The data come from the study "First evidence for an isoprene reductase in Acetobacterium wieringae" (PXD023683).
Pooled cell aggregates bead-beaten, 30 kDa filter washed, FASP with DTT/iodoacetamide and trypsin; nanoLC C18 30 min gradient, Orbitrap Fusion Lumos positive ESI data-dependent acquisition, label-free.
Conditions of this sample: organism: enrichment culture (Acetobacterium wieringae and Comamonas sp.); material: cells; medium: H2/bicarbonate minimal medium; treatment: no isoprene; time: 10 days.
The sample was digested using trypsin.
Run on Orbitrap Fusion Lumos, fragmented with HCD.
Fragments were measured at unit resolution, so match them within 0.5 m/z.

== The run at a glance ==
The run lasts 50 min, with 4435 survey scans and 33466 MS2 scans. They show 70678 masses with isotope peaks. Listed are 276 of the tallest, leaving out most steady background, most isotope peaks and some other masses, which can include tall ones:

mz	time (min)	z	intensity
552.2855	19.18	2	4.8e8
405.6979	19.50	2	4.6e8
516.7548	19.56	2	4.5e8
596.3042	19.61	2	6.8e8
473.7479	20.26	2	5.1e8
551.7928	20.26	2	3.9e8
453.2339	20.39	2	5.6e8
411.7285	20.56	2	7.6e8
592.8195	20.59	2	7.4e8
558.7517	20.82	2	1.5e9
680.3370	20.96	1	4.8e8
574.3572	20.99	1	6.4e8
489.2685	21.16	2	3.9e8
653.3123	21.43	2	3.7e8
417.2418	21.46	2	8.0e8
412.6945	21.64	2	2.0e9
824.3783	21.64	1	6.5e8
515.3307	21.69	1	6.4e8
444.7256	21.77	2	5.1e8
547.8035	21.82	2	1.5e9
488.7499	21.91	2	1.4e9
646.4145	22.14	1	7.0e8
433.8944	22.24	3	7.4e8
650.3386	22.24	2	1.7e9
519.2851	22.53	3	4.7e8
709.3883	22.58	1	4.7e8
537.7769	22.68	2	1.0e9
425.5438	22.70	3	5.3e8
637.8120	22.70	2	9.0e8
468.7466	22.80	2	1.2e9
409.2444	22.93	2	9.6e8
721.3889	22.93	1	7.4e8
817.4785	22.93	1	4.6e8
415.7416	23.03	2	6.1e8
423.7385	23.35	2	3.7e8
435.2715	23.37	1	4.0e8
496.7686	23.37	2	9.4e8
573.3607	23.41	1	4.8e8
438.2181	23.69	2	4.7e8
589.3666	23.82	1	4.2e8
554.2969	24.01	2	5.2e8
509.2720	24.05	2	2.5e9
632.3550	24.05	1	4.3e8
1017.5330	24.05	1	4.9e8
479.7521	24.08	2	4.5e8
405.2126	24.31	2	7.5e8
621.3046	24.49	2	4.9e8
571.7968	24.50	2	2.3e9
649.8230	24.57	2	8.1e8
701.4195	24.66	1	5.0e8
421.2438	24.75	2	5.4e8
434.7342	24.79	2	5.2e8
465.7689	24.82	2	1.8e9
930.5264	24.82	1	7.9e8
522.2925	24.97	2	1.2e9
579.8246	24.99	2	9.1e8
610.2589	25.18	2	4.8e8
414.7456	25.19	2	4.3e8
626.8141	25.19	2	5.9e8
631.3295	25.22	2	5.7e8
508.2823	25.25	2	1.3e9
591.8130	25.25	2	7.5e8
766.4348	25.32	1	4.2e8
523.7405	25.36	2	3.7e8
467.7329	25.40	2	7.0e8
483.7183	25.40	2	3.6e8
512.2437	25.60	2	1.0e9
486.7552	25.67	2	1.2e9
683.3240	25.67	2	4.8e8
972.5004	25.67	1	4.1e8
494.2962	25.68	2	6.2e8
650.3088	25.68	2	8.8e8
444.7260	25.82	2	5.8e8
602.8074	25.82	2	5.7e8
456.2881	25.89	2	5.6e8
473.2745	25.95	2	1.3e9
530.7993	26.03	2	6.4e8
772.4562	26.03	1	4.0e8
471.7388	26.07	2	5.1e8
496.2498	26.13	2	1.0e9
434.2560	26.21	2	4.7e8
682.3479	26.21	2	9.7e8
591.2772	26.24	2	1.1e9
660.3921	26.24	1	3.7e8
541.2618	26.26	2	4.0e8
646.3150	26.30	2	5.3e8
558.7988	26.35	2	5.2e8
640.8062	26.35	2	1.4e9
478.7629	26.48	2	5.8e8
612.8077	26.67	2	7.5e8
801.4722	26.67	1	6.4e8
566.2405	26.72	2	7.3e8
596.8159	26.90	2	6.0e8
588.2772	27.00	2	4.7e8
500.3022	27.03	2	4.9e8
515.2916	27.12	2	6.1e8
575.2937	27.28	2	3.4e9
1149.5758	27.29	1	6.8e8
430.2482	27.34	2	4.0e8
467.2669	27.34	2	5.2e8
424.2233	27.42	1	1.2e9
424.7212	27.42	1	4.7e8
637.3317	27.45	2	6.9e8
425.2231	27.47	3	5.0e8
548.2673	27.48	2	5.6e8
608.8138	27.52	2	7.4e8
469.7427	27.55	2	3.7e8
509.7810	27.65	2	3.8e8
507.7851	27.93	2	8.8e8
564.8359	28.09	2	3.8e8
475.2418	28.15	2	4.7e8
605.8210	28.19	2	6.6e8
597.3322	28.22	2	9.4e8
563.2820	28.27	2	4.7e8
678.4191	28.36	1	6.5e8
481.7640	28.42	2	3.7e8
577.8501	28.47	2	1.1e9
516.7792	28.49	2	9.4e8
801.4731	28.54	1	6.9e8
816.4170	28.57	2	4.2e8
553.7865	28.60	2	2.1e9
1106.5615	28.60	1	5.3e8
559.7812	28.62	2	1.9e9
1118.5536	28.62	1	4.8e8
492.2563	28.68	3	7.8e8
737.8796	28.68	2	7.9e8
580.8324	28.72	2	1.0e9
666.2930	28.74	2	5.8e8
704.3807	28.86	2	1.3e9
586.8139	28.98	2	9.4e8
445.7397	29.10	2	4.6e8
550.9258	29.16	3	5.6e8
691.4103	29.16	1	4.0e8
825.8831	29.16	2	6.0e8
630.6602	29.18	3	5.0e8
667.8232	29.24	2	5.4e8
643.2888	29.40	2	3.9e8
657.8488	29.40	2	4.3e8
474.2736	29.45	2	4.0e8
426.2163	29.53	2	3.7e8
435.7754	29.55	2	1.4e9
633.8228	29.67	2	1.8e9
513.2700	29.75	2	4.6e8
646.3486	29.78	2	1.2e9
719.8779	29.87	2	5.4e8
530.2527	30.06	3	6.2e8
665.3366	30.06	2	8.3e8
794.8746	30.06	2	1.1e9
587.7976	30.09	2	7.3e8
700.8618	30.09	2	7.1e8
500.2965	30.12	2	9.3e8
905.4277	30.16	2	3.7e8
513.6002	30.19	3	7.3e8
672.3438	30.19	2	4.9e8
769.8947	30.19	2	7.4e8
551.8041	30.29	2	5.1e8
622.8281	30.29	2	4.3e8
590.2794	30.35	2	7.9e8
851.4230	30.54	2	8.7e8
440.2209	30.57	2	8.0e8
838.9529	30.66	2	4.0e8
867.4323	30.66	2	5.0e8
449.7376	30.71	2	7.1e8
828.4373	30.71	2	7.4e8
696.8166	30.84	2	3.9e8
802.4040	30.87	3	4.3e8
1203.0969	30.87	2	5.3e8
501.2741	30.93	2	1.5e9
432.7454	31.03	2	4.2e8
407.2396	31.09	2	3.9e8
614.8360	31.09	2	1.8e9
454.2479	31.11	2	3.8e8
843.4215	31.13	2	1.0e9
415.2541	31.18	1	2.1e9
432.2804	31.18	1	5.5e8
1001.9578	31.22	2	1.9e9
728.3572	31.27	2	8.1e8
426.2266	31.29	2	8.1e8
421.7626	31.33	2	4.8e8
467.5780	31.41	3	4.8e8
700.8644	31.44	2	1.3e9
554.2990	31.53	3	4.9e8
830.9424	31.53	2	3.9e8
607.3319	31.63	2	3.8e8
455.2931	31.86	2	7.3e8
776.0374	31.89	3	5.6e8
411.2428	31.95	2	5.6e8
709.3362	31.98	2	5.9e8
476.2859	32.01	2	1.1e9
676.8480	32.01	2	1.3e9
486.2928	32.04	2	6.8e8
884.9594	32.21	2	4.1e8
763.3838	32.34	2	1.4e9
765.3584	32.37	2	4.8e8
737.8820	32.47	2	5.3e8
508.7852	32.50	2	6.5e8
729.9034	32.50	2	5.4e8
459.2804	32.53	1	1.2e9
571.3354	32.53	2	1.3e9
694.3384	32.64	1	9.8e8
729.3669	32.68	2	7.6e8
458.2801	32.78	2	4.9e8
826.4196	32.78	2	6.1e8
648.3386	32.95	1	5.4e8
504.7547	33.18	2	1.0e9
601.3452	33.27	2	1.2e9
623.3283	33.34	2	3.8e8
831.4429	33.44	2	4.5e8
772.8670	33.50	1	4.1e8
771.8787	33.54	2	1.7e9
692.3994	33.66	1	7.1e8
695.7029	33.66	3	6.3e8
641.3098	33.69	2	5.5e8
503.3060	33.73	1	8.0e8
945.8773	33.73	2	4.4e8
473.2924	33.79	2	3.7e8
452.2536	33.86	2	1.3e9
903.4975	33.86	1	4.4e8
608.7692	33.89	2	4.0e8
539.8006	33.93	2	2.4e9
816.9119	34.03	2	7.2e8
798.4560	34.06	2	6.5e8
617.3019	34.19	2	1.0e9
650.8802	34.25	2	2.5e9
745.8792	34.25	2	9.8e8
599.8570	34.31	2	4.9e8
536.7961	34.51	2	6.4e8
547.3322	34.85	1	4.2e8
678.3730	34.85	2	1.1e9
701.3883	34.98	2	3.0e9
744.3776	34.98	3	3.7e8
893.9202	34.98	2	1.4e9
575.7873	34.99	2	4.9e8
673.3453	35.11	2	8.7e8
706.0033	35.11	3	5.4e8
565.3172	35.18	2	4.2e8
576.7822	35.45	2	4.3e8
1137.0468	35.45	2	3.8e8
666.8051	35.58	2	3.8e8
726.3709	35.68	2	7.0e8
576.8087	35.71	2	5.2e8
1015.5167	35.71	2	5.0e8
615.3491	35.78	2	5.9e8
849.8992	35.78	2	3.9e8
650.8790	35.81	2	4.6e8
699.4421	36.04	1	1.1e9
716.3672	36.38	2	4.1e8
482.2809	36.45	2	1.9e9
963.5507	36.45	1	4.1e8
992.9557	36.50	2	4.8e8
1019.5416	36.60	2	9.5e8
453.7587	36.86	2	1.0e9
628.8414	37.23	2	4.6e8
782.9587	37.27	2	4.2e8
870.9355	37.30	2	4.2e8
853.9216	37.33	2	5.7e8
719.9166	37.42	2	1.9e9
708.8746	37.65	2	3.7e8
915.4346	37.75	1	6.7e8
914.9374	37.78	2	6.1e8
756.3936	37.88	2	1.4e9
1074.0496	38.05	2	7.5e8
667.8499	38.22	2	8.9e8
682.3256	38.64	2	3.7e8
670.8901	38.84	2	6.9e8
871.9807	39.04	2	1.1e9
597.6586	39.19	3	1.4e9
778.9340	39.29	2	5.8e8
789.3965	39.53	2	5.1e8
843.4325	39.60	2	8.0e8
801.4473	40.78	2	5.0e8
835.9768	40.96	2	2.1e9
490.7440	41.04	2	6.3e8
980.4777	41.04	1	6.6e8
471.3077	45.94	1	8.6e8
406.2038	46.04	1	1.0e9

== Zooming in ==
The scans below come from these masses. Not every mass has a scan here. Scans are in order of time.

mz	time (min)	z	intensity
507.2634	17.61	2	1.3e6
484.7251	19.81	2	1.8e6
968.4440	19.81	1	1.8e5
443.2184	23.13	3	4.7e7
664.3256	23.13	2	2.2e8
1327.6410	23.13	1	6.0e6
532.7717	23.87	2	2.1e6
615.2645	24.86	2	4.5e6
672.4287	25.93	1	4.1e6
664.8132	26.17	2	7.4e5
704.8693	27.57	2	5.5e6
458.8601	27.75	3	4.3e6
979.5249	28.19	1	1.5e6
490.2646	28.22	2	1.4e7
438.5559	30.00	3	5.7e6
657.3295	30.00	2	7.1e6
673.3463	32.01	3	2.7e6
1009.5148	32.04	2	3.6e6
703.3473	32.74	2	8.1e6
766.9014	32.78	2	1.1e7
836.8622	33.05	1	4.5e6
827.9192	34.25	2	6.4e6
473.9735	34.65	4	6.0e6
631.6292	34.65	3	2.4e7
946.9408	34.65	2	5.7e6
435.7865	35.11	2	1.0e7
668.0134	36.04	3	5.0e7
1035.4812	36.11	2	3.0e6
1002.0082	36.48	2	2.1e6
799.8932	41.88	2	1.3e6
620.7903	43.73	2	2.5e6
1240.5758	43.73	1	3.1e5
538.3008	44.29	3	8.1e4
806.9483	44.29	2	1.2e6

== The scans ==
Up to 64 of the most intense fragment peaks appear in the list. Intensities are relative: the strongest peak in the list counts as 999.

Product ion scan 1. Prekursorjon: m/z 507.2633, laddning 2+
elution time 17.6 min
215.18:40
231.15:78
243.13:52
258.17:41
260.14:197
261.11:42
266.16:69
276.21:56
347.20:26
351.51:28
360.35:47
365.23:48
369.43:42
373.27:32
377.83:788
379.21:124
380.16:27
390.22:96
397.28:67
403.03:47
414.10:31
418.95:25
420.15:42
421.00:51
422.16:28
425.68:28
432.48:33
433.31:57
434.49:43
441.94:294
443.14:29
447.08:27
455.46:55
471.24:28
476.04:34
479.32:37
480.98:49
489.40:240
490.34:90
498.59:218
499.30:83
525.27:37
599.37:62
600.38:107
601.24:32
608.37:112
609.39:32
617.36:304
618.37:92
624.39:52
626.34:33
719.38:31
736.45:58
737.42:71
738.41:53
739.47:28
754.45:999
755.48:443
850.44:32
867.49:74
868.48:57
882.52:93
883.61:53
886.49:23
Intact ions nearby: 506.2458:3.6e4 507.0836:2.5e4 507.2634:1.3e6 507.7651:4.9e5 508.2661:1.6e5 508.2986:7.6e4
Fragment assignments:
mz,ion
754.45,y(6)
377.83,y(6) 2+
755.48,y(6) isotope
617.36,y(5)
441.94,y(7) 2+
489.40,y(4)
498.59,parent-H2O 2+
260.14,b(2)
379.21,b(3)-H2O
600.38,y(5)-NH3
390.22,y(3)
882.52,y(7)
618.37,y(5) isotope
490.34,y(4) isotope
867.49,b(7)
737.42,y(6)-NH3
397.28,b(3)
599.37,y(5)-H2O
736.45,y(6)-H2O
276.21,y(2)
883.61,y(7) isotope
624.39,b(5)
243.13,b(2)-NH3
258.17,y(2)-H2O
525.27,b(4)
373.27,y(3)-NH3
601.24,y(5)-NH3 isotope
850.44,b(7)-NH3
Proposed peptide: MKHQVNEK - confident

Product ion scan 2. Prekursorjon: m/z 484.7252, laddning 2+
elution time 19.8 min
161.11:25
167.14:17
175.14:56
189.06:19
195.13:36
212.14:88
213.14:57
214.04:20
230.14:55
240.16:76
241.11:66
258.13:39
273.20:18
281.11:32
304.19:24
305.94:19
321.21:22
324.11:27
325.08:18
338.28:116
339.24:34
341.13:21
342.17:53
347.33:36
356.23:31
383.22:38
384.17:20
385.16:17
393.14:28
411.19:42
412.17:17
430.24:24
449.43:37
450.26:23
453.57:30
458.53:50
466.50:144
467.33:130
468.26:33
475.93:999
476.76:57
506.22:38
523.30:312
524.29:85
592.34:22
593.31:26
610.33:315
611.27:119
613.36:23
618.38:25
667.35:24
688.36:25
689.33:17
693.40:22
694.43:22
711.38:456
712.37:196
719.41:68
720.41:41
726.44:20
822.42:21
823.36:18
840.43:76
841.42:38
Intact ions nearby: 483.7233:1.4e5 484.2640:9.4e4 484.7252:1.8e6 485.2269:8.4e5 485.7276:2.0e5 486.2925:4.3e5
Fragment assignments:
mz,ion
475.93,parent-H2O 2+
711.38,y(6)
610.33,y(5)
523.30,y(4)
712.37,y(6) isotope
611.27,y(5) isotope
338.28,y(2)
524.29,y(4) isotope
840.43,y(7)
240.16,b(2)-H2O
175.14,y(1)
230.14,a(2)
342.17,b(3)-NH3
258.13,b(2)
841.42,y(7) isotope
356.23,y(6) 2+
593.31,y(5)-NH3
613.36,b(6)-H2O
321.21,y(2)-NH3
592.34,y(5)-H2O
694.43,y(6)-NH3
693.40,y(6)-H2O
341.13,b(3)-H2O
822.42,y(7)-H2O
Proposed peptide: QETSGQYR - confident

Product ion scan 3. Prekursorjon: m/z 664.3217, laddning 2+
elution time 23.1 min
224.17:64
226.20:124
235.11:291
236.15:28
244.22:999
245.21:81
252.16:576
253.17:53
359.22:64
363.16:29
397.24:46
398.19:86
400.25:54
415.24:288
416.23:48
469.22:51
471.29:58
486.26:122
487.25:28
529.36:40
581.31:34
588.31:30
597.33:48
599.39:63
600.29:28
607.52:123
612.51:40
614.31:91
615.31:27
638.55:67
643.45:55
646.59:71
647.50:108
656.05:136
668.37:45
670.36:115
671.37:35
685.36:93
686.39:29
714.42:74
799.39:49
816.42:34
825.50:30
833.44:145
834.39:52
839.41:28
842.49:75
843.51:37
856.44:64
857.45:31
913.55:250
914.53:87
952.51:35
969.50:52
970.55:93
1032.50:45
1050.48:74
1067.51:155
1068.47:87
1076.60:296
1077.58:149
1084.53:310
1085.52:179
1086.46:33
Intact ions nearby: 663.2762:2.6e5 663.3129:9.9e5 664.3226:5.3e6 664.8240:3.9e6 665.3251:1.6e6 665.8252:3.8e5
Fragment assignments:
mz,ion
244.22,y(2)
252.16,b(2)
1084.53,b(10)
1076.60,y(10)
235.11,b(2)-NH3
415.24,b(3)
913.55,y(9)
1085.52,b(10) isotope
1067.51,b(10)-NH3
1077.58,y(10) isotope
226.20,y(2)-H2O
607.52,y(11) 2+
486.26,b(4)
685.36,b(6)
614.31,b(5)
1068.47,b(10)-NH3 isotope
914.53,y(9) isotope
398.19,b(3)-NH3
842.49,y(8)
714.42,y(7)
856.44,b(8)
224.17,a(2)
359.22,y(3)
643.45,y(6)
969.50,b(9)
469.22,b(4)-NH3
799.39,b(7)
597.33,b(5)-NH3
416.23,b(3) isotope
397.24,b(3)-H2O
668.37,b(6)-NH3
529.36,y(5)
843.51,y(8) isotope
952.51,b(9)-NH3
857.45,b(8) isotope
825.50,y(8)-NH3
686.39,b(6) isotope
839.41,b(8)-NH3
487.25,b(4) isotope
615.31,b(5) isotope
Proposed peptide: NHYAQANGIDPK - confident

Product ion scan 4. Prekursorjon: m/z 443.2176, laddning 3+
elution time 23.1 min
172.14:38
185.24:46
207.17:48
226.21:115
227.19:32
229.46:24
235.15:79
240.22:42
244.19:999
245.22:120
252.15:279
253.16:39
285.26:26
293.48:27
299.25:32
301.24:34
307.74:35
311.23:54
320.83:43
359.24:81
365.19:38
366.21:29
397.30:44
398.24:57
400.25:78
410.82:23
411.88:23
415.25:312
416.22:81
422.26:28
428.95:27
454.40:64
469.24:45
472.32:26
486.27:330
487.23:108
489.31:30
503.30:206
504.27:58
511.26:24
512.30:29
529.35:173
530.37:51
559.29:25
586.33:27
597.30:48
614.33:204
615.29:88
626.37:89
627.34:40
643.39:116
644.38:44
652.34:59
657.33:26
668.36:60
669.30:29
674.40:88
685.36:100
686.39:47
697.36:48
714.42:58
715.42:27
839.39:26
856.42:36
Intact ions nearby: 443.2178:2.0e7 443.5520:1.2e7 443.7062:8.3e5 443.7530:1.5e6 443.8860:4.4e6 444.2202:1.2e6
Same neutral mass as scan 3, in a different charge state and at about the same time. Recurring here: scan 3's b(5), b(6), b(8), y(2), y(3), y(5), y(6) and y(7).
Fragment assignments:
mz,ion
244.19,y(2)
486.27,b(4)
415.25,b(3)
252.15,b(2)
614.33,b(5)
529.35,y(5)
643.39,y(6)
226.21,y(2)-H2O
487.23,b(4) isotope
685.36,b(6)
626.37,y(6)-NH3
615.29,b(5) isotope
359.24,y(3)
416.22,b(3) isotope
235.15,b(2)-NH3
400.25,b(7) 2+
714.42,y(7)
398.24,b(3)-NH3
530.37,y(5) isotope
597.30,b(5)-NH3
686.39,b(6) isotope
469.24,b(4)-NH3
644.38,y(6) isotope
627.34,y(6)-NH3 isotope
856.42,b(8)
512.30,y(5)-NH3
715.42,y(7) isotope
472.32,y(4)
Proposed peptide: NHYAQANGIDPK - confident

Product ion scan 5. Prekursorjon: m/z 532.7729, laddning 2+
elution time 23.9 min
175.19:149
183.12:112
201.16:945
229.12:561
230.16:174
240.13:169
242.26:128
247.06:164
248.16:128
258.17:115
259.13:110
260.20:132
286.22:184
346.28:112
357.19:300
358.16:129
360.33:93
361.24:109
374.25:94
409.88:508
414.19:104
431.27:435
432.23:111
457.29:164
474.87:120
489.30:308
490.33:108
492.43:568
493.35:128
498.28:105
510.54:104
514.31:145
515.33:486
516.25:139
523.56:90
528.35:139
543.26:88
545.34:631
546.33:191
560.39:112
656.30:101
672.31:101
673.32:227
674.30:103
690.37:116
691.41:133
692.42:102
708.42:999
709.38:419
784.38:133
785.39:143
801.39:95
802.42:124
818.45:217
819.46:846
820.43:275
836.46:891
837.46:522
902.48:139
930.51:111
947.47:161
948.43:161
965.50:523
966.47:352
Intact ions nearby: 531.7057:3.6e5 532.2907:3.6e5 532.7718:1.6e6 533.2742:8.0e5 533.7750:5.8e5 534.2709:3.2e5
Fragment assignments:
mz,ion
708.42,y(6)
201.16,a(2)
836.46,y(7)
545.34,y(5)
229.12,b(2)
965.50,y(8)
837.46,y(7) isotope
431.27,y(4)
709.38,y(6) isotope
966.47,y(8) isotope
357.19,b(3)
673.32,b(6)-H2O
546.33,y(5) isotope
948.43,y(8)-NH3
947.47,y(8)-H2O
528.35,y(5)-NH3
691.41,b(6) or y(6)-NH3
260.20,y(2)
242.26,y(2)-H2O
432.23,y(4) isotope
374.25,y(3)
Proposed peptide: VEQYNGNLK - confident

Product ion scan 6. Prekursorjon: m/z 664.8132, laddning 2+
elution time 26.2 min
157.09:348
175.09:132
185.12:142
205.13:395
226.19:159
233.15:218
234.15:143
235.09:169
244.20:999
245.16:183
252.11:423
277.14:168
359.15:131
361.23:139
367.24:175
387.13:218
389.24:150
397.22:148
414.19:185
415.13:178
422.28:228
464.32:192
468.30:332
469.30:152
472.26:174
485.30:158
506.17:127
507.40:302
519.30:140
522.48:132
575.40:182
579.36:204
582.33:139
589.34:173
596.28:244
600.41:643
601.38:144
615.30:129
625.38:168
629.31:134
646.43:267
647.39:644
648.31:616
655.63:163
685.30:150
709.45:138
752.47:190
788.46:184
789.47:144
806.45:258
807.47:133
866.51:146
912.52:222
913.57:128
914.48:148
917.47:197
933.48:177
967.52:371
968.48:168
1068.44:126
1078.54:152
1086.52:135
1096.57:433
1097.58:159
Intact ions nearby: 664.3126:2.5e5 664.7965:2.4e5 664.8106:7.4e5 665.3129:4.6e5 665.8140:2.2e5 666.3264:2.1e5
Compared with scan 4, the neutral mass is about 0.98 Da heavier. Shared peaks include that scan's b(2), b(6), y(2), y(3) and y(4).
Fragment assignments:
mz,ion
244.20,y(2)
252.11,b(2)
468.30,b(4)-H2O
596.28,b(5)-H2O
422.28,y(8) 2+
387.13,a(3)
472.26,y(4)
235.09,b(2)-NH3
226.19,y(2)-H2O
685.30,b(6)
914.48,y(9)
397.22,b(3)-H2O
359.15,y(3)
1068.44,b(10)-NH3
Proposed peptide: NHYAQAN[+0.9840]GIDPK - likely; alternatively NHYAQ[+0.9840]ANGIDPK - unlikely

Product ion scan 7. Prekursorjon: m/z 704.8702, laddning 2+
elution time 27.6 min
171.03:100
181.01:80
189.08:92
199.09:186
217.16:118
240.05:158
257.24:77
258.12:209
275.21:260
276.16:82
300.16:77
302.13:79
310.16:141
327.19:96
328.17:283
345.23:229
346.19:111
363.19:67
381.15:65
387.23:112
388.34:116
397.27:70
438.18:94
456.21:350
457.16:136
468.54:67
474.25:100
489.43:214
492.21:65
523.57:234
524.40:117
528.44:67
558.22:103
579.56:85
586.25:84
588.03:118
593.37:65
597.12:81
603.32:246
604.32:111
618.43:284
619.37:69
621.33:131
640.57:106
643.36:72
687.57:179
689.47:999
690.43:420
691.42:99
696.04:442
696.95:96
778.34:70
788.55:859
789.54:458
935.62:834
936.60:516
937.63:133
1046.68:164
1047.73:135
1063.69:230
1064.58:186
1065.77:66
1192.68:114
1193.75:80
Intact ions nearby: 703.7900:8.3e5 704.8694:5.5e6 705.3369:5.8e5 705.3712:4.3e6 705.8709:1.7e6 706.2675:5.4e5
Fragment assignments:
mz,ion
689.47,y(6)
788.55,y(7)
935.62,y(8)
936.60,y(8) isotope
789.54,y(7) isotope
696.04,parent-H2O 2+
690.43,y(6) isotope
456.21,b(4)-H2O
618.43,y(5)
328.17,b(3)-H2O
275.21,y(2)
603.32,b(5)-H2O
1063.69,y(9)
345.23,y(6) 2+
489.43,y(4)
199.09,b(2)-H2O
1064.58,y(9) isotope
1046.68,y(9)-NH3
1047.73,y(9)-NH3 isotope
621.33,b(5)
217.16,b(2)
388.34,y(3)
1192.68,y(10)
346.19,b(3)
640.57,y(11) 2+
474.25,b(4)
189.08,a(2)
597.12,y(10) 2+
1193.75,y(10) isotope
257.24,y(2)-H2O
619.37,y(5) isotope
468.54,y(8) 2+
593.37,a(5)
Proposed peptide: ESEQFVAETIKK - confident

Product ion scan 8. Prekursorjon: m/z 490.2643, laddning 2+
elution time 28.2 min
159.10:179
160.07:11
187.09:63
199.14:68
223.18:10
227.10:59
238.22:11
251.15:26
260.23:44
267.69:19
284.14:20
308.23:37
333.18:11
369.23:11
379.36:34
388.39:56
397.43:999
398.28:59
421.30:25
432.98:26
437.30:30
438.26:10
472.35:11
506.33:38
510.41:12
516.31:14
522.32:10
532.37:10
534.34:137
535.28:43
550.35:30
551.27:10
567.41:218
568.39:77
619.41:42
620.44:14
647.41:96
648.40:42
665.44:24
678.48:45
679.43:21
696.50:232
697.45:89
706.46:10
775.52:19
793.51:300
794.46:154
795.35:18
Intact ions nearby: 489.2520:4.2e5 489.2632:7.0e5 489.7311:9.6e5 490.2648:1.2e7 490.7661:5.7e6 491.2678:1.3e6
Fragment assignments:
mz,ion
397.43,y(3) or y(7) 2+
793.51,y(7)
696.50,y(6)
567.41,y(5)
159.10,a(2)
794.46,y(7) isotope
697.45,y(6) isotope
568.39,y(5) isotope
187.09,b(2)
678.48,y(6)-H2O
260.23,y(2)
379.36,y(3)-H2O
550.35,y(5)-NH3
432.98,y(8) 2+
551.27,y(5)-NH3 isotope
Proposed peptide: DAPEGLHIK - confident

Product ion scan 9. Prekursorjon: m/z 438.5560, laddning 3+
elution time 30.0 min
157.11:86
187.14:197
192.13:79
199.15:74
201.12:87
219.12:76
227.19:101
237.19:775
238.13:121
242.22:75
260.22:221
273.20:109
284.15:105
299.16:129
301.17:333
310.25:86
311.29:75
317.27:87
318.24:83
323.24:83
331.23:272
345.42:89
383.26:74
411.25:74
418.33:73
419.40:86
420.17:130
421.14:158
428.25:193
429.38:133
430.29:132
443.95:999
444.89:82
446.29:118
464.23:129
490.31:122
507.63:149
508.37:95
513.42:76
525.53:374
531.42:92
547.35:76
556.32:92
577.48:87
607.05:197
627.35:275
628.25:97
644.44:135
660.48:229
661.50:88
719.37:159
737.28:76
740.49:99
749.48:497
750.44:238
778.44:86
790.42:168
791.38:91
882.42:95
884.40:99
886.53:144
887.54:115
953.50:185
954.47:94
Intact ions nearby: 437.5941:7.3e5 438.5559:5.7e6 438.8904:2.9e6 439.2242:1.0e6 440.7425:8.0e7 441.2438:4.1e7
Fragment assignments:
mz,ion
443.95,y(8) 2+
237.19,a(2)
749.48,y(7)
525.53,y(9) 2+
331.23,y(3)
750.44,y(7) isotope
260.22,y(2)
607.05,y(10) 2+
428.25,b(3)
886.53,y(8)
430.29,y(4)
884.40,b(7)
577.48,y(5)
547.35,b(4)-H2O
737.28,b(6)
242.22,y(2)-H2O
Proposed peptide: TYYHGDFVAIK - confident

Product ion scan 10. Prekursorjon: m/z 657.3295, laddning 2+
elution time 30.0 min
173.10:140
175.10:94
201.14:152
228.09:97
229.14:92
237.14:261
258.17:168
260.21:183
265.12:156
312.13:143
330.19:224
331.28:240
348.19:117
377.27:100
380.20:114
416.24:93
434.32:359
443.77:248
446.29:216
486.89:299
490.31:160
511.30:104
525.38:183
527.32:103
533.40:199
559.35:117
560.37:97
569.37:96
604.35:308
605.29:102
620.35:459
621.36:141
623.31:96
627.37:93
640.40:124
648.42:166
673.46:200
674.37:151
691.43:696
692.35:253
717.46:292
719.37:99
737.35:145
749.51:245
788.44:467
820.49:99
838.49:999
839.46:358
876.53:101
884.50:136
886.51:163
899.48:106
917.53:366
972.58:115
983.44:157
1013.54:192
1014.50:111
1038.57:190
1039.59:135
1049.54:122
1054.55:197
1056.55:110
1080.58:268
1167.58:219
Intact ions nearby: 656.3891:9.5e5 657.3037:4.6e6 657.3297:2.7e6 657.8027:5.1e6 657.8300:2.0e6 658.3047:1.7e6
The same neutral mass as scan 9, at another charge and at about the same time. Recurring here: scan 9's b(6), b(7), y(2), y(3), y(7), y(8), y(8) 2+ and y(9) 2+.
Fragment assignments:
mz,ion
604.35,b(5)-H2O
237.14,a(2)
443.77,y(8) 2+
749.51,y(7)
331.28,y(3)
1167.58,b(10)
1054.55,b(9)
260.21,y(2)
525.38,y(9) 2+
648.42,parent-H2O 2+
886.51,y(8)
983.44,b(8)
265.12,b(2)
737.35,b(6)
884.50,b(7)
1049.54,y(9)
605.29,b(5)-H2O isotope
719.37,b(6)-H2O
Proposed peptide: TYYHGDFVAIK - confident

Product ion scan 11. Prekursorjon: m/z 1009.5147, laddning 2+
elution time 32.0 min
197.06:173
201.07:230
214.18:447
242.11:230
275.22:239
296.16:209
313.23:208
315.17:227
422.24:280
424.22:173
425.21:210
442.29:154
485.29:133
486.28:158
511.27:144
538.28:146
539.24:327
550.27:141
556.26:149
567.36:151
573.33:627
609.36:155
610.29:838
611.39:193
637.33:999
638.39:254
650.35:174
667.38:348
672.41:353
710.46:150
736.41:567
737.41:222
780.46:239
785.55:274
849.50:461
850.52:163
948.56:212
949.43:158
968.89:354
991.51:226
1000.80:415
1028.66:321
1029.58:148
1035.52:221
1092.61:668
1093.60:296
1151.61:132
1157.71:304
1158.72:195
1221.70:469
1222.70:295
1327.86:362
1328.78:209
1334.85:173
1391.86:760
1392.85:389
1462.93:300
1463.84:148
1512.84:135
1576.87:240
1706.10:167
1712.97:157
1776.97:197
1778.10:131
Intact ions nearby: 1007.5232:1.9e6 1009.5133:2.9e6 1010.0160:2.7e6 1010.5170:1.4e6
Fragment assignments:
mz,ion
637.33,y(6)
610.29,b(6)-NH3
1391.86,y(14)
1092.61,y(11)
736.41,y(7)
1221.70,y(12)
849.50,y(8)
214.18,a(2)
1000.80,parent-H2O 2+
1392.85,y(14) isotope
667.38,b(7)-NH3
539.24,b(5)-NH3
1462.93,y(15)
1093.60,y(11) isotope
1222.70,y(12) isotope
422.24,y(4)
638.39,y(6) isotope
1576.87,y(16)
275.22,y(3)
780.46,b(8)-NH3
242.11,b(2)
737.41,y(7) isotope
1035.52,y(10)
948.56,y(9)
425.21,b(4)-NH3
296.16,b(3)-NH3
313.23,b(3)
1776.97,y(18)
424.22,b(4)-H2O
1334.85,y(13)
850.52,y(8) isotope
949.43,y(9) isotope
609.36,b(6)-H2O
442.29,b(4)
556.26,b(5)
1463.84,y(15) isotope
538.28,b(5)-H2O
550.27,y(5)
1151.61,b(12)-H2O
1778.10,y(18) isotope
Proposed peptide: QIAENAGLEGSVIVSQM[+15.9949]AGK - confident

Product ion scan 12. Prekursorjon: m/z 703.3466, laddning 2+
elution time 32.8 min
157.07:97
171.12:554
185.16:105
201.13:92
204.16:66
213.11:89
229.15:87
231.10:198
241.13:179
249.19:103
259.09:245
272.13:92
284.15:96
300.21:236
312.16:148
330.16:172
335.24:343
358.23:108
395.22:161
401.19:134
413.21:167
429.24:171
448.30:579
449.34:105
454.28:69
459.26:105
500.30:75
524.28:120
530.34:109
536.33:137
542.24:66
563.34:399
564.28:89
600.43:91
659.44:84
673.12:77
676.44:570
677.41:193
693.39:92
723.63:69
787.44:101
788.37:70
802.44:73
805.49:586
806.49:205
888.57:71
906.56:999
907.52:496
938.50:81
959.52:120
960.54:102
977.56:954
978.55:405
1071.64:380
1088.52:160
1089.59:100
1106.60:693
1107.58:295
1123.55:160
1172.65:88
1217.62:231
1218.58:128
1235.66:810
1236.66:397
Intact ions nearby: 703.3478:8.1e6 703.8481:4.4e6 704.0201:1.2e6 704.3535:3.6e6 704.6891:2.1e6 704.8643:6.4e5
Fragment assignments:
mz,ion
906.56,y(8)
977.56,y(9)
1235.66,y(11)
1106.60,y(10)
805.49,y(7)
448.30,y(4)
676.44,y(6)
171.12,b(2)
907.52,y(8) isotope
978.55,y(9) isotope
563.34,y(5)
1236.66,y(11) isotope
1071.64,b(10)
335.24,y(3)
1107.58,y(10) isotope
300.21,b(3)
1217.62,y(11)-H2O
806.49,y(7) isotope
677.41,y(6) isotope
429.24,b(4)
401.19,a(4)
959.52,y(9)-H2O
449.34,y(4) isotope
787.44,y(7)-H2O
272.13,a(3)
564.28,y(5) isotope
659.44,y(6)-NH3
500.30,b(5)
888.57,y(8)-H2O
Proposed peptide: AVEEATELDLGMK - confident

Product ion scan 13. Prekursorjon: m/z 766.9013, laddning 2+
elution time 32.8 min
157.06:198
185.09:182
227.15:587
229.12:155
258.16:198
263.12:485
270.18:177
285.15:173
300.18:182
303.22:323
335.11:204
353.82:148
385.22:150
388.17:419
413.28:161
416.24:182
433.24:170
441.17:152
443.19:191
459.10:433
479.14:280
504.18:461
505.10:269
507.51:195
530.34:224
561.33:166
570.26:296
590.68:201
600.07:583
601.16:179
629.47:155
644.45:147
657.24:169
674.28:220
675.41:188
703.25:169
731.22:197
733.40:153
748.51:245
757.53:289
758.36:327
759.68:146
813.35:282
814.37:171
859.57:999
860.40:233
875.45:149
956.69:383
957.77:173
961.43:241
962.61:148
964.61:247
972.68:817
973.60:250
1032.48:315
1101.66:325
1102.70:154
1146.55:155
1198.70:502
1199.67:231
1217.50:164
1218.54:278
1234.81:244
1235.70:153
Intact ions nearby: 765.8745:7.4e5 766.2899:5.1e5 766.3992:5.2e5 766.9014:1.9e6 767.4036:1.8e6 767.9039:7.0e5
Fragment assignments:
mz,ion
859.57,y(8)
972.68,y(9)
600.07,y(11) 2+
1198.70,y(11)
1101.66,y(10)
303.22,y(3)
973.60,y(9) isotope
860.40,y(8) isotope
1199.67,y(11) isotope
530.34,y(5)
674.28,b(6)
335.11,b(3)
416.24,y(4)
285.15,y(3)-H2O
657.24,b(6)-NH3 or y(12) 2+
561.33,b(5)
629.47,y(6)
1102.70,y(10) isotope
Proposed peptide: YGNPEITEVNIGVK - confident

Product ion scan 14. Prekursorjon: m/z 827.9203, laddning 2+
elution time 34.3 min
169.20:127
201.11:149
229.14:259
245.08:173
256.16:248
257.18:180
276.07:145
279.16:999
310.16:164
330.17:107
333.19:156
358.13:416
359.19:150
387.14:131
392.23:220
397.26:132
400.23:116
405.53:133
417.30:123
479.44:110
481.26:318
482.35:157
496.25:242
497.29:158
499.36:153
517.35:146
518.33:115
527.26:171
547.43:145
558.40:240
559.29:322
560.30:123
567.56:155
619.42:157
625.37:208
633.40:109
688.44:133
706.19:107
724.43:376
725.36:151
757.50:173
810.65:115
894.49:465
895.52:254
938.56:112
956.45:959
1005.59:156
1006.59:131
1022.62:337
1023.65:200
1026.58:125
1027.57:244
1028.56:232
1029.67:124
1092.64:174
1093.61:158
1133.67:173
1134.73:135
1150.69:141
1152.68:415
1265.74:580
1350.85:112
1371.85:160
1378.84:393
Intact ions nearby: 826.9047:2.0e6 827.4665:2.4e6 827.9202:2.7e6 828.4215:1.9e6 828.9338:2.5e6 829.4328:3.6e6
Fragment assignments:
mz,ion
894.49,y(8)
358.13,b(3)
724.43,y(6)
1022.62,y(9)
229.14,b(2)
895.52,y(8) isotope
496.25,y(4)
625.37,y(5)
1023.65,y(9) isotope
333.19,y(3)
725.36,y(6) isotope
201.11,a(2)
1150.69,y(10)
633.40,b(5)
330.17,a(3)
Proposed peptide: IDEFQQGIVEYSVK - confident

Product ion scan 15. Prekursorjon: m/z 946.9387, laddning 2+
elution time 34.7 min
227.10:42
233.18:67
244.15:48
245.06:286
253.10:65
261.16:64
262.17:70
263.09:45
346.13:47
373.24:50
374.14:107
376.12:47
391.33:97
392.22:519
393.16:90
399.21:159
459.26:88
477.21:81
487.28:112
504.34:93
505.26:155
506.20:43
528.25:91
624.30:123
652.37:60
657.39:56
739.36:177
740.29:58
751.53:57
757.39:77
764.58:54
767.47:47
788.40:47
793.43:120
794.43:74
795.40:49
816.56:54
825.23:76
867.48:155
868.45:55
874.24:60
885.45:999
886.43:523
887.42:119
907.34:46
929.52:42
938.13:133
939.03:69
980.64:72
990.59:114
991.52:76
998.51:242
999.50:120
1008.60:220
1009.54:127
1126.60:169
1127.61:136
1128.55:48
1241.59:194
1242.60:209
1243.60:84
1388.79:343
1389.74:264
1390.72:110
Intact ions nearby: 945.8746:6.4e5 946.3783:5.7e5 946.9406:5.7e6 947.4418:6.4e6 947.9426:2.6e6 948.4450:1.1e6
Fragment assignments:
mz,ion
885.45,y(7)
886.43,y(7) isotope
392.22,b(3)
1388.79,y(11)
245.06,b(2)
1389.74,y(11) isotope
998.51,y(8)
1008.60,b(8)
1241.59,y(10)
739.36,a(6)
1126.60,y(9)
399.21,y(3)
505.26,b(4)
867.48,a(7) or y(7)-H2O
1127.61,y(9) isotope
938.13,parent-H2O 2+
1009.54,b(8) isotope
624.30,a(5)
999.50,y(8) isotope
990.59,b(8)-H2O
487.28,b(4)-H2O
374.14,b(3)-H2O
528.25,y(4)
393.16,b(3) isotope
477.21,a(4)
262.17,y(2)
652.37,b(5)
751.53,y(12) 2+
657.39,y(5)
244.15,y(2)-H2O
788.40,y(6)
767.47,b(6)
506.20,b(4) isotope
227.10,b(2)-H2O
Proposed peptide: EDFIFDKIPMEEHDK - confident

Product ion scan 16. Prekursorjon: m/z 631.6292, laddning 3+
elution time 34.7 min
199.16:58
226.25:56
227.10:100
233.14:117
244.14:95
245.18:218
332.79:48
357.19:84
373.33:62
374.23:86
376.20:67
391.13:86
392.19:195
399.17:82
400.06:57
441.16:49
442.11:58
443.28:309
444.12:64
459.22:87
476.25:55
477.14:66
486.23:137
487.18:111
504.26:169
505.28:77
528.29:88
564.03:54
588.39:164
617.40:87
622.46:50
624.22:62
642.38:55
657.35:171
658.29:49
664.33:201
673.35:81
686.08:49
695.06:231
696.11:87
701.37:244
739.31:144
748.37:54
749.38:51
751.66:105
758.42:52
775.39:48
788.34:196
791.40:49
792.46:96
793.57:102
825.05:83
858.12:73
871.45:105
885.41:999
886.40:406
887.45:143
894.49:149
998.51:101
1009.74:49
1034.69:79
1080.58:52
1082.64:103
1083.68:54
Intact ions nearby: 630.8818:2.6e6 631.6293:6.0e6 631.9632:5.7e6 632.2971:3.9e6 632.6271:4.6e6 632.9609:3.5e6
Same neutral mass as scan 15, in a different charge state and at about the same time. Shared peaks include that scan's b(3), y(3), y(4), y(5), y(6), y(7), y(8) and y(12) 2+.
Fragment assignments:
mz,ion
885.41,y(7)
886.40,y(7) isotope
443.28,y(7) 2+
695.06,y(11) 2+
245.18,b(2) or y(2)-NH3
788.34,y(6)
392.19,b(3)
657.35,y(5)
751.66,y(12) 2+
998.51,y(8)
227.10,b(2)-H2O
244.14,y(2)-H2O
528.29,y(4)
374.23,b(3)-H2O
825.05,y(13) 2+
399.17,y(3)
564.03,y(9) 2+
658.29,y(5) isotope
Proposed peptide: EDFIFDKIPMEEHDK - confident

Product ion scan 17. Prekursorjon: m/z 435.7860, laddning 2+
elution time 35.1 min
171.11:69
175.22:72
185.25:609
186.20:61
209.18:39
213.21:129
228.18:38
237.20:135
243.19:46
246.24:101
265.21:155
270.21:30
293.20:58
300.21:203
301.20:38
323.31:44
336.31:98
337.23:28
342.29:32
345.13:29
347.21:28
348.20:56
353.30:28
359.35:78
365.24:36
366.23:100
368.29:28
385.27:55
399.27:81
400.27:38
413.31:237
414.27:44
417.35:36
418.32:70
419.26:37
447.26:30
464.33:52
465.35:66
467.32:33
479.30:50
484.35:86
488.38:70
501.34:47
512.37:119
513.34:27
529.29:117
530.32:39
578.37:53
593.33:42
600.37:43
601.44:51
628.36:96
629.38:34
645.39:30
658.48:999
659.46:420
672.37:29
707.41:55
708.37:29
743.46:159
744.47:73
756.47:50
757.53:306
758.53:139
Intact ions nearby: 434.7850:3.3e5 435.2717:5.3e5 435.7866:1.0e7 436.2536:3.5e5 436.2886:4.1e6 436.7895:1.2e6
Fragment assignments:
mz,ion
658.48,y(6)
185.25,a(2)
659.46,y(6) isotope
757.53,y(7)
758.53,y(7) isotope
213.21,b(2)
512.37,b(5)
246.24,y(2)
484.35,a(5)
359.35,y(3)
488.38,y(4)
601.44,y(5)
228.18,y(2)-H2O
365.24,b(4)-H2O
342.29,y(3)-NH3
270.21,b(3)
513.34,b(5) isotope
Proposed peptide: LVGLELVK - confident

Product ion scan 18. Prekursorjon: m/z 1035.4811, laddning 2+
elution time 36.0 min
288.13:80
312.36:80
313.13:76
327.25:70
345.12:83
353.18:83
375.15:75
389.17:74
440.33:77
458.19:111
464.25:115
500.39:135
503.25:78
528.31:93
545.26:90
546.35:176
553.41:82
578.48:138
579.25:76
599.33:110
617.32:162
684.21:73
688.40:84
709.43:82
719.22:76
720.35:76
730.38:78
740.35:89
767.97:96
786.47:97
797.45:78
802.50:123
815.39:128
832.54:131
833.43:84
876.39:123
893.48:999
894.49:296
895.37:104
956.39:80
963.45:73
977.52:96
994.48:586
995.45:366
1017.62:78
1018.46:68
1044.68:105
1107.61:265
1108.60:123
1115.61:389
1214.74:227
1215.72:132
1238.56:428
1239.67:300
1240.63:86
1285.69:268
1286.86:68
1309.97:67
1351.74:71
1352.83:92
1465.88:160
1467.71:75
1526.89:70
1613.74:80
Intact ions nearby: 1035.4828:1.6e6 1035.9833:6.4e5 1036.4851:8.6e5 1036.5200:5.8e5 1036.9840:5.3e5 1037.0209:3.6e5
Fragment assignments:
mz,ion
893.48,y(8)
994.48,y(9)
1238.56,y(11)
995.45,y(9) isotope
1239.67,y(11) isotope
894.49,y(8) isotope
1107.61,y(10)
1465.88,y(13)
578.48,y(5)
832.54,b(8)
815.39,b(8)-NH3
876.39,y(8)-NH3
1108.60,y(10) isotope
464.25,y(4)
458.19,b(5)
977.52,y(9)-NH3
833.43,b(8) isotope
345.12,b(4)
709.43,y(6)
288.13,b(3)
440.33,b(5)-H2O
719.22,b(7)
963.45,b(9)
1351.74,y(12)
327.25,b(4)-H2O
Proposed peptide: SEAGLM[+15.9949]NLMLTPSMNTSEK - confident

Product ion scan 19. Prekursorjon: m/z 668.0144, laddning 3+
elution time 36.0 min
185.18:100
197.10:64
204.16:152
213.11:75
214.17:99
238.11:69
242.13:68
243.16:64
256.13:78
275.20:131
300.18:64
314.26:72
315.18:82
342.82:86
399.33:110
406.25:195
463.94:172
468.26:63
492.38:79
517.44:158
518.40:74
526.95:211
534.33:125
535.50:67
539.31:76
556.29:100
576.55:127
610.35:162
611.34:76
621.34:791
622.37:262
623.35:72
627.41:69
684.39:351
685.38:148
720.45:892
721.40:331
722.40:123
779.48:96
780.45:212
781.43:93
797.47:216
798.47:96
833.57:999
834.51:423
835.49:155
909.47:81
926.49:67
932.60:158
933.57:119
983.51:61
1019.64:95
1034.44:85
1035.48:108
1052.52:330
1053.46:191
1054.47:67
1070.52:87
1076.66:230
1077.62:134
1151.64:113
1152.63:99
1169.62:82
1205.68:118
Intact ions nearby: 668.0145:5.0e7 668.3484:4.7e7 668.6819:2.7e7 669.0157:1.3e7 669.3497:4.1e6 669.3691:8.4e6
Compared with scan 11, this peptide measures about 15.99 Da lighter. Shared peaks include that scan's b(2), b(5) and y(3). Shifted by that mass: that scan's y(4) to 406.25, y(5) to 534.33, y(6) to 621.34, y(7) to 720.45, y(8) to 833.57.
Fragment assignments:
mz,ion
833.57,y(8)
720.45,y(7)
621.34,y(6)
834.51,y(8) isotope
684.39,b(7)
721.40,y(7) isotope
1052.52,b(11)-H2O
622.37,y(6) isotope
1076.66,y(11)
797.47,b(8)
780.45,b(8)-NH3
526.95,b(11)-H2O 2+
406.25,y(4)
1053.46,b(11)-H2O isotope
463.94,b(9) 2+
610.35,b(6)-NH3
932.60,y(9)
204.16,y(2)
685.38,b(7) isotope
1077.62,y(11) isotope
275.20,y(3)
576.55,b(12)-H2O 2+
534.33,y(5)
933.57,y(9) isotope
1205.68,y(12)
1151.64,b(12)-H2O
556.29,b(5)
214.17,a(2)
1152.63,b(12)-H2O isotope
779.48,b(8)-H2O
798.47,b(8) isotope
1019.64,y(10)
781.43,b(8)-NH3 isotope
1070.52,b(11)
1169.62,b(12)
909.47,b(9)-NH3
492.38,b(10) 2+
611.34,b(6)-NH3 isotope
314.26,b(6) 2+
627.41,b(6)
242.13,b(2)
926.49,b(9)
983.51,b(10)
Proposed peptide: QIAENAGLEGSVIVSQMAGK - confident

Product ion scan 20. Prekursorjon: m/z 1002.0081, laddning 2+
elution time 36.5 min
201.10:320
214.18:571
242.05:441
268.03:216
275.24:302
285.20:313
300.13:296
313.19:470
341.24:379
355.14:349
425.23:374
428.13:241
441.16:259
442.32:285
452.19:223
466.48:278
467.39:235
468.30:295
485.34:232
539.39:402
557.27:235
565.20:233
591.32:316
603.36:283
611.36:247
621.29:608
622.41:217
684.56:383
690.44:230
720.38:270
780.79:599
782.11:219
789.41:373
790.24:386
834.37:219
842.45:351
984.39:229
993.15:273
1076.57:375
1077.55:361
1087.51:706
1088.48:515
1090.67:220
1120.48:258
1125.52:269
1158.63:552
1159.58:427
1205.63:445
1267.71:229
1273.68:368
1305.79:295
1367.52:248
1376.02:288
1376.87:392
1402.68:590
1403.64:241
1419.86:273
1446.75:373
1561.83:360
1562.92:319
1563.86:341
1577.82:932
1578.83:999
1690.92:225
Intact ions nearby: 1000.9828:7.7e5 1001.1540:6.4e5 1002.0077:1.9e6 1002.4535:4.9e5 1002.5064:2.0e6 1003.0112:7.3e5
Against scan 19, the neutral mass is about 0.98 Da heavier. The peaks in common include that scan's b(2), y(3), y(6), y(7), y(11) and y(12).
Fragment assignments:
mz,ion
621.29,y(6)
214.18,a(2)
313.19,b(3)
1205.63,y(12)
242.05,b(2)
1076.57,y(11)
425.23,b(4)-NH3
1446.75,y(15)
1561.83,y(16)
1562.92,y(16) isotope
285.20,a(3)
275.24,y(3)
442.32,b(4)
603.36,y(12) 2+ or y(6)-H2O
993.15,parent-H2O 2+
720.38,y(7)
611.36,b(6)-NH3
557.27,b(5)
984.39,b(10)
1690.92,y(17)
622.41,y(6) isotope
Proposed peptide: QIAEN[+0.9840]AGLEGSVIVSQMAGK - confident

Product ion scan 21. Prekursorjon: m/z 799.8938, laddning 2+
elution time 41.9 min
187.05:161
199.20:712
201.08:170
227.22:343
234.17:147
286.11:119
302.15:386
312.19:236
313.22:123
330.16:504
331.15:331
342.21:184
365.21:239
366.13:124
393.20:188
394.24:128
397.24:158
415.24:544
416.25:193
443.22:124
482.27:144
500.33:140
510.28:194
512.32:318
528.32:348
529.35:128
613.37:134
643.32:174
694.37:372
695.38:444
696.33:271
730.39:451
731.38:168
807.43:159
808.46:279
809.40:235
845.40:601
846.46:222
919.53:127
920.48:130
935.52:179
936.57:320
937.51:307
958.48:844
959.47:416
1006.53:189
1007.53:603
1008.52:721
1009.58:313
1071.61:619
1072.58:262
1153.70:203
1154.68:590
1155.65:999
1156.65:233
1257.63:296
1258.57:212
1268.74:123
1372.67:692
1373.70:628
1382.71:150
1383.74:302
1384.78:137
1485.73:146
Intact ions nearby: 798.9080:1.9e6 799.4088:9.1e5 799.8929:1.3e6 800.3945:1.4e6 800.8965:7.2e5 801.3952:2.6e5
Fragment assignments:
mz,ion
958.48,y(8)
199.20,a(2)
1372.67,y(12)
1373.70,y(12) isotope
1071.61,y(9)
845.40,y(7)
730.39,y(6)
959.47,y(8) isotope
528.32,b(5)
227.22,b(2)
512.32,y(4)
1257.63,y(11)
1072.58,y(9) isotope
365.21,y(3)
846.46,y(7) isotope
1258.57,y(11) isotope
510.28,b(5)-H2O
342.21,b(3)
643.32,y(5)
731.38,y(6) isotope
234.17,y(2)
1485.73,y(13)
500.33,a(5)
613.37,a(6)
529.35,b(5) isotope
Proposed peptide: LLDGEIIDSMFMSK - confident

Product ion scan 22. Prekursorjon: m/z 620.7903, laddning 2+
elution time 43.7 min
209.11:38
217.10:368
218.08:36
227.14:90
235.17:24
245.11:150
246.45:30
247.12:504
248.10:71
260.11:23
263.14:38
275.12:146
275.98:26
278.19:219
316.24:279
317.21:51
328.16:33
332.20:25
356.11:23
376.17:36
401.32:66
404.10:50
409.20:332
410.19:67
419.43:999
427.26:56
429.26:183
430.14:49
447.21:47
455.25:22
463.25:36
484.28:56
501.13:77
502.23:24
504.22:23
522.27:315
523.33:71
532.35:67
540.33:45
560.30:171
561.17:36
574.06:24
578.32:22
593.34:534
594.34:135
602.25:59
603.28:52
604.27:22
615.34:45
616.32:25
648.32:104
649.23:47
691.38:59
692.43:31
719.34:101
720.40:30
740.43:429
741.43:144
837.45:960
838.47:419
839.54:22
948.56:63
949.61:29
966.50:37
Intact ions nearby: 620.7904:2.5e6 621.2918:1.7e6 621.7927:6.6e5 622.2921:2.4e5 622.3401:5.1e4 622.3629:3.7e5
Fragment assignments:
mz,ion
419.43,y(7) 2+
837.45,y(7)
593.34,y(5)
247.12,a(2)
740.43,y(6)
838.47,y(7) isotope
409.20,y(3)
522.27,y(4)
278.19,y(2)
275.12,b(2)
741.43,y(6) isotope
594.34,y(5) isotope
648.32,b(5)
719.34,b(6)
501.13,b(4)
523.33,y(4) isotope
410.19,y(3) isotope
948.56,y(8)-H2O
404.10,b(3)
649.23,b(5) isotope
966.50,y(8)
376.17,a(3)
720.40,b(6) isotope
949.61,y(8)-H2O isotope
502.23,b(4) isotope
260.11,y(2)-H2O
Proposed peptide: [-17.0265]-QYEPFALMMK - confident

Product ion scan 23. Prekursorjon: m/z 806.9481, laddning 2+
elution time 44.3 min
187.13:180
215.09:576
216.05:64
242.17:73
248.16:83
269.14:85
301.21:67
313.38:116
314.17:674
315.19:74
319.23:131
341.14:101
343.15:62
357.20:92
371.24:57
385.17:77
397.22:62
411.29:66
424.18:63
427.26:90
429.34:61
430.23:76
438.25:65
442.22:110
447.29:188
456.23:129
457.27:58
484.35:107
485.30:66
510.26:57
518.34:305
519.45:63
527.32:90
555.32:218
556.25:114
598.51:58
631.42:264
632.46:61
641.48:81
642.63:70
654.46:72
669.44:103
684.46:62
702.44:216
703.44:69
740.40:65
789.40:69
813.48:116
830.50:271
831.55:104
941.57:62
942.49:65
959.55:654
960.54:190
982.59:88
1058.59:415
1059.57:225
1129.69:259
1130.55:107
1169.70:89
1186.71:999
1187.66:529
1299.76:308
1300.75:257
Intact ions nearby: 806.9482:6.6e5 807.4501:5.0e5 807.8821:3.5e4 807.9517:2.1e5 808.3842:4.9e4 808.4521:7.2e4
Fragment assignments:
mz,ion
1186.71,y(12)
314.17,b(3)
959.55,y(9)
215.09,b(2)
1187.66,y(12) isotope
1058.59,y(10)
1299.76,y(13)
518.34,y(5)
830.50,y(8)
631.42,y(6)
1129.69,y(11)
1300.75,y(13) isotope
1059.57,y(10) isotope
555.32,b(6)
702.44,y(7)
960.54,y(9) isotope
447.29,y(4)
187.13,a(2)
319.23,y(3)
456.23,a(5)
813.48,y(8)-NH3
1130.55,y(11) isotope
484.35,b(5)
831.55,y(8) isotope
527.32,a(6)
427.26,b(4)
1169.70,y(12)-NH3
982.59,b(10)
248.16,y(2)
641.48,y(13)-H2O 2+
430.23,y(4)-NH3
654.46,b(7)
703.44,y(7) isotope
301.21,y(3)-H2O
942.49,y(9)-NH3
519.45,y(5) isotope
684.46,y(7)-H2O
941.57,y(9)-H2O
632.46,y(6) isotope
429.34,y(4)-H2O
Proposed peptide: DVVLGAVEQALAQATK - confident

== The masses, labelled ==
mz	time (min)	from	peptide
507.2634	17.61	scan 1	MKHQVNEK
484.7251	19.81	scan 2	QETSGQYR
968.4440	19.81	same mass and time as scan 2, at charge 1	QETSGQYR
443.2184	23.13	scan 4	NHYAQANGIDPK
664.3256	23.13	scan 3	NHYAQANGIDPK
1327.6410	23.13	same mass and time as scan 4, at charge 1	NHYAQANGIDPK
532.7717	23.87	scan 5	VEQYNGNLK
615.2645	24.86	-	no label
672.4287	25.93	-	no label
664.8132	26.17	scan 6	NHYAQAN[+0.9840]GIDPK (site uncertain)
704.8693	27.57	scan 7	ESEQFVAETIKK
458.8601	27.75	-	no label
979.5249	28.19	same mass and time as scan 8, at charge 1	DAPEGLHIK
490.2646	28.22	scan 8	DAPEGLHIK
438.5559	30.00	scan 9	TYYHGDFVAIK
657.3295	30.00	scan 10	TYYHGDFVAIK
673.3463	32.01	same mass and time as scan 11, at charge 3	QIAENAGLEGSVIVSQM[+15.9949]AGK
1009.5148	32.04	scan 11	QIAENAGLEGSVIVSQM[+15.9949]AGK
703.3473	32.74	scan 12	AVEEATELDLGMK
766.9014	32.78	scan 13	YGNPEITEVNIGVK
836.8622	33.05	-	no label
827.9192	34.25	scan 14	IDEFQQGIVEYSVK
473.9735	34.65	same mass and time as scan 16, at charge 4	EDFIFDKIPMEEHDK
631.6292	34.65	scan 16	EDFIFDKIPMEEHDK
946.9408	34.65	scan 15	EDFIFDKIPMEEHDK
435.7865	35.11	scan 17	LVGLELVK
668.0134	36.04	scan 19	QIAENAGLEGSVIVSQMAGK
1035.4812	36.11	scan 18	SEAGLM[+15.9949]NLMLTPSMNTSEK
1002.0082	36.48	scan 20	QIAEN[+0.9840]AGLEGSVIVSQMAGK
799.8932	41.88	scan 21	LLDGEIIDSMFMSK
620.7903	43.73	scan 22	[-17.0265]-QYEPFALMMK
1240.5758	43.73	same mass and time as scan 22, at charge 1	[-17.0265]-QYEPFALMMK
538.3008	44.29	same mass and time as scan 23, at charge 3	DVVLGAVEQALAQATK
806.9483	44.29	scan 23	DVVLGAVEQALAQATK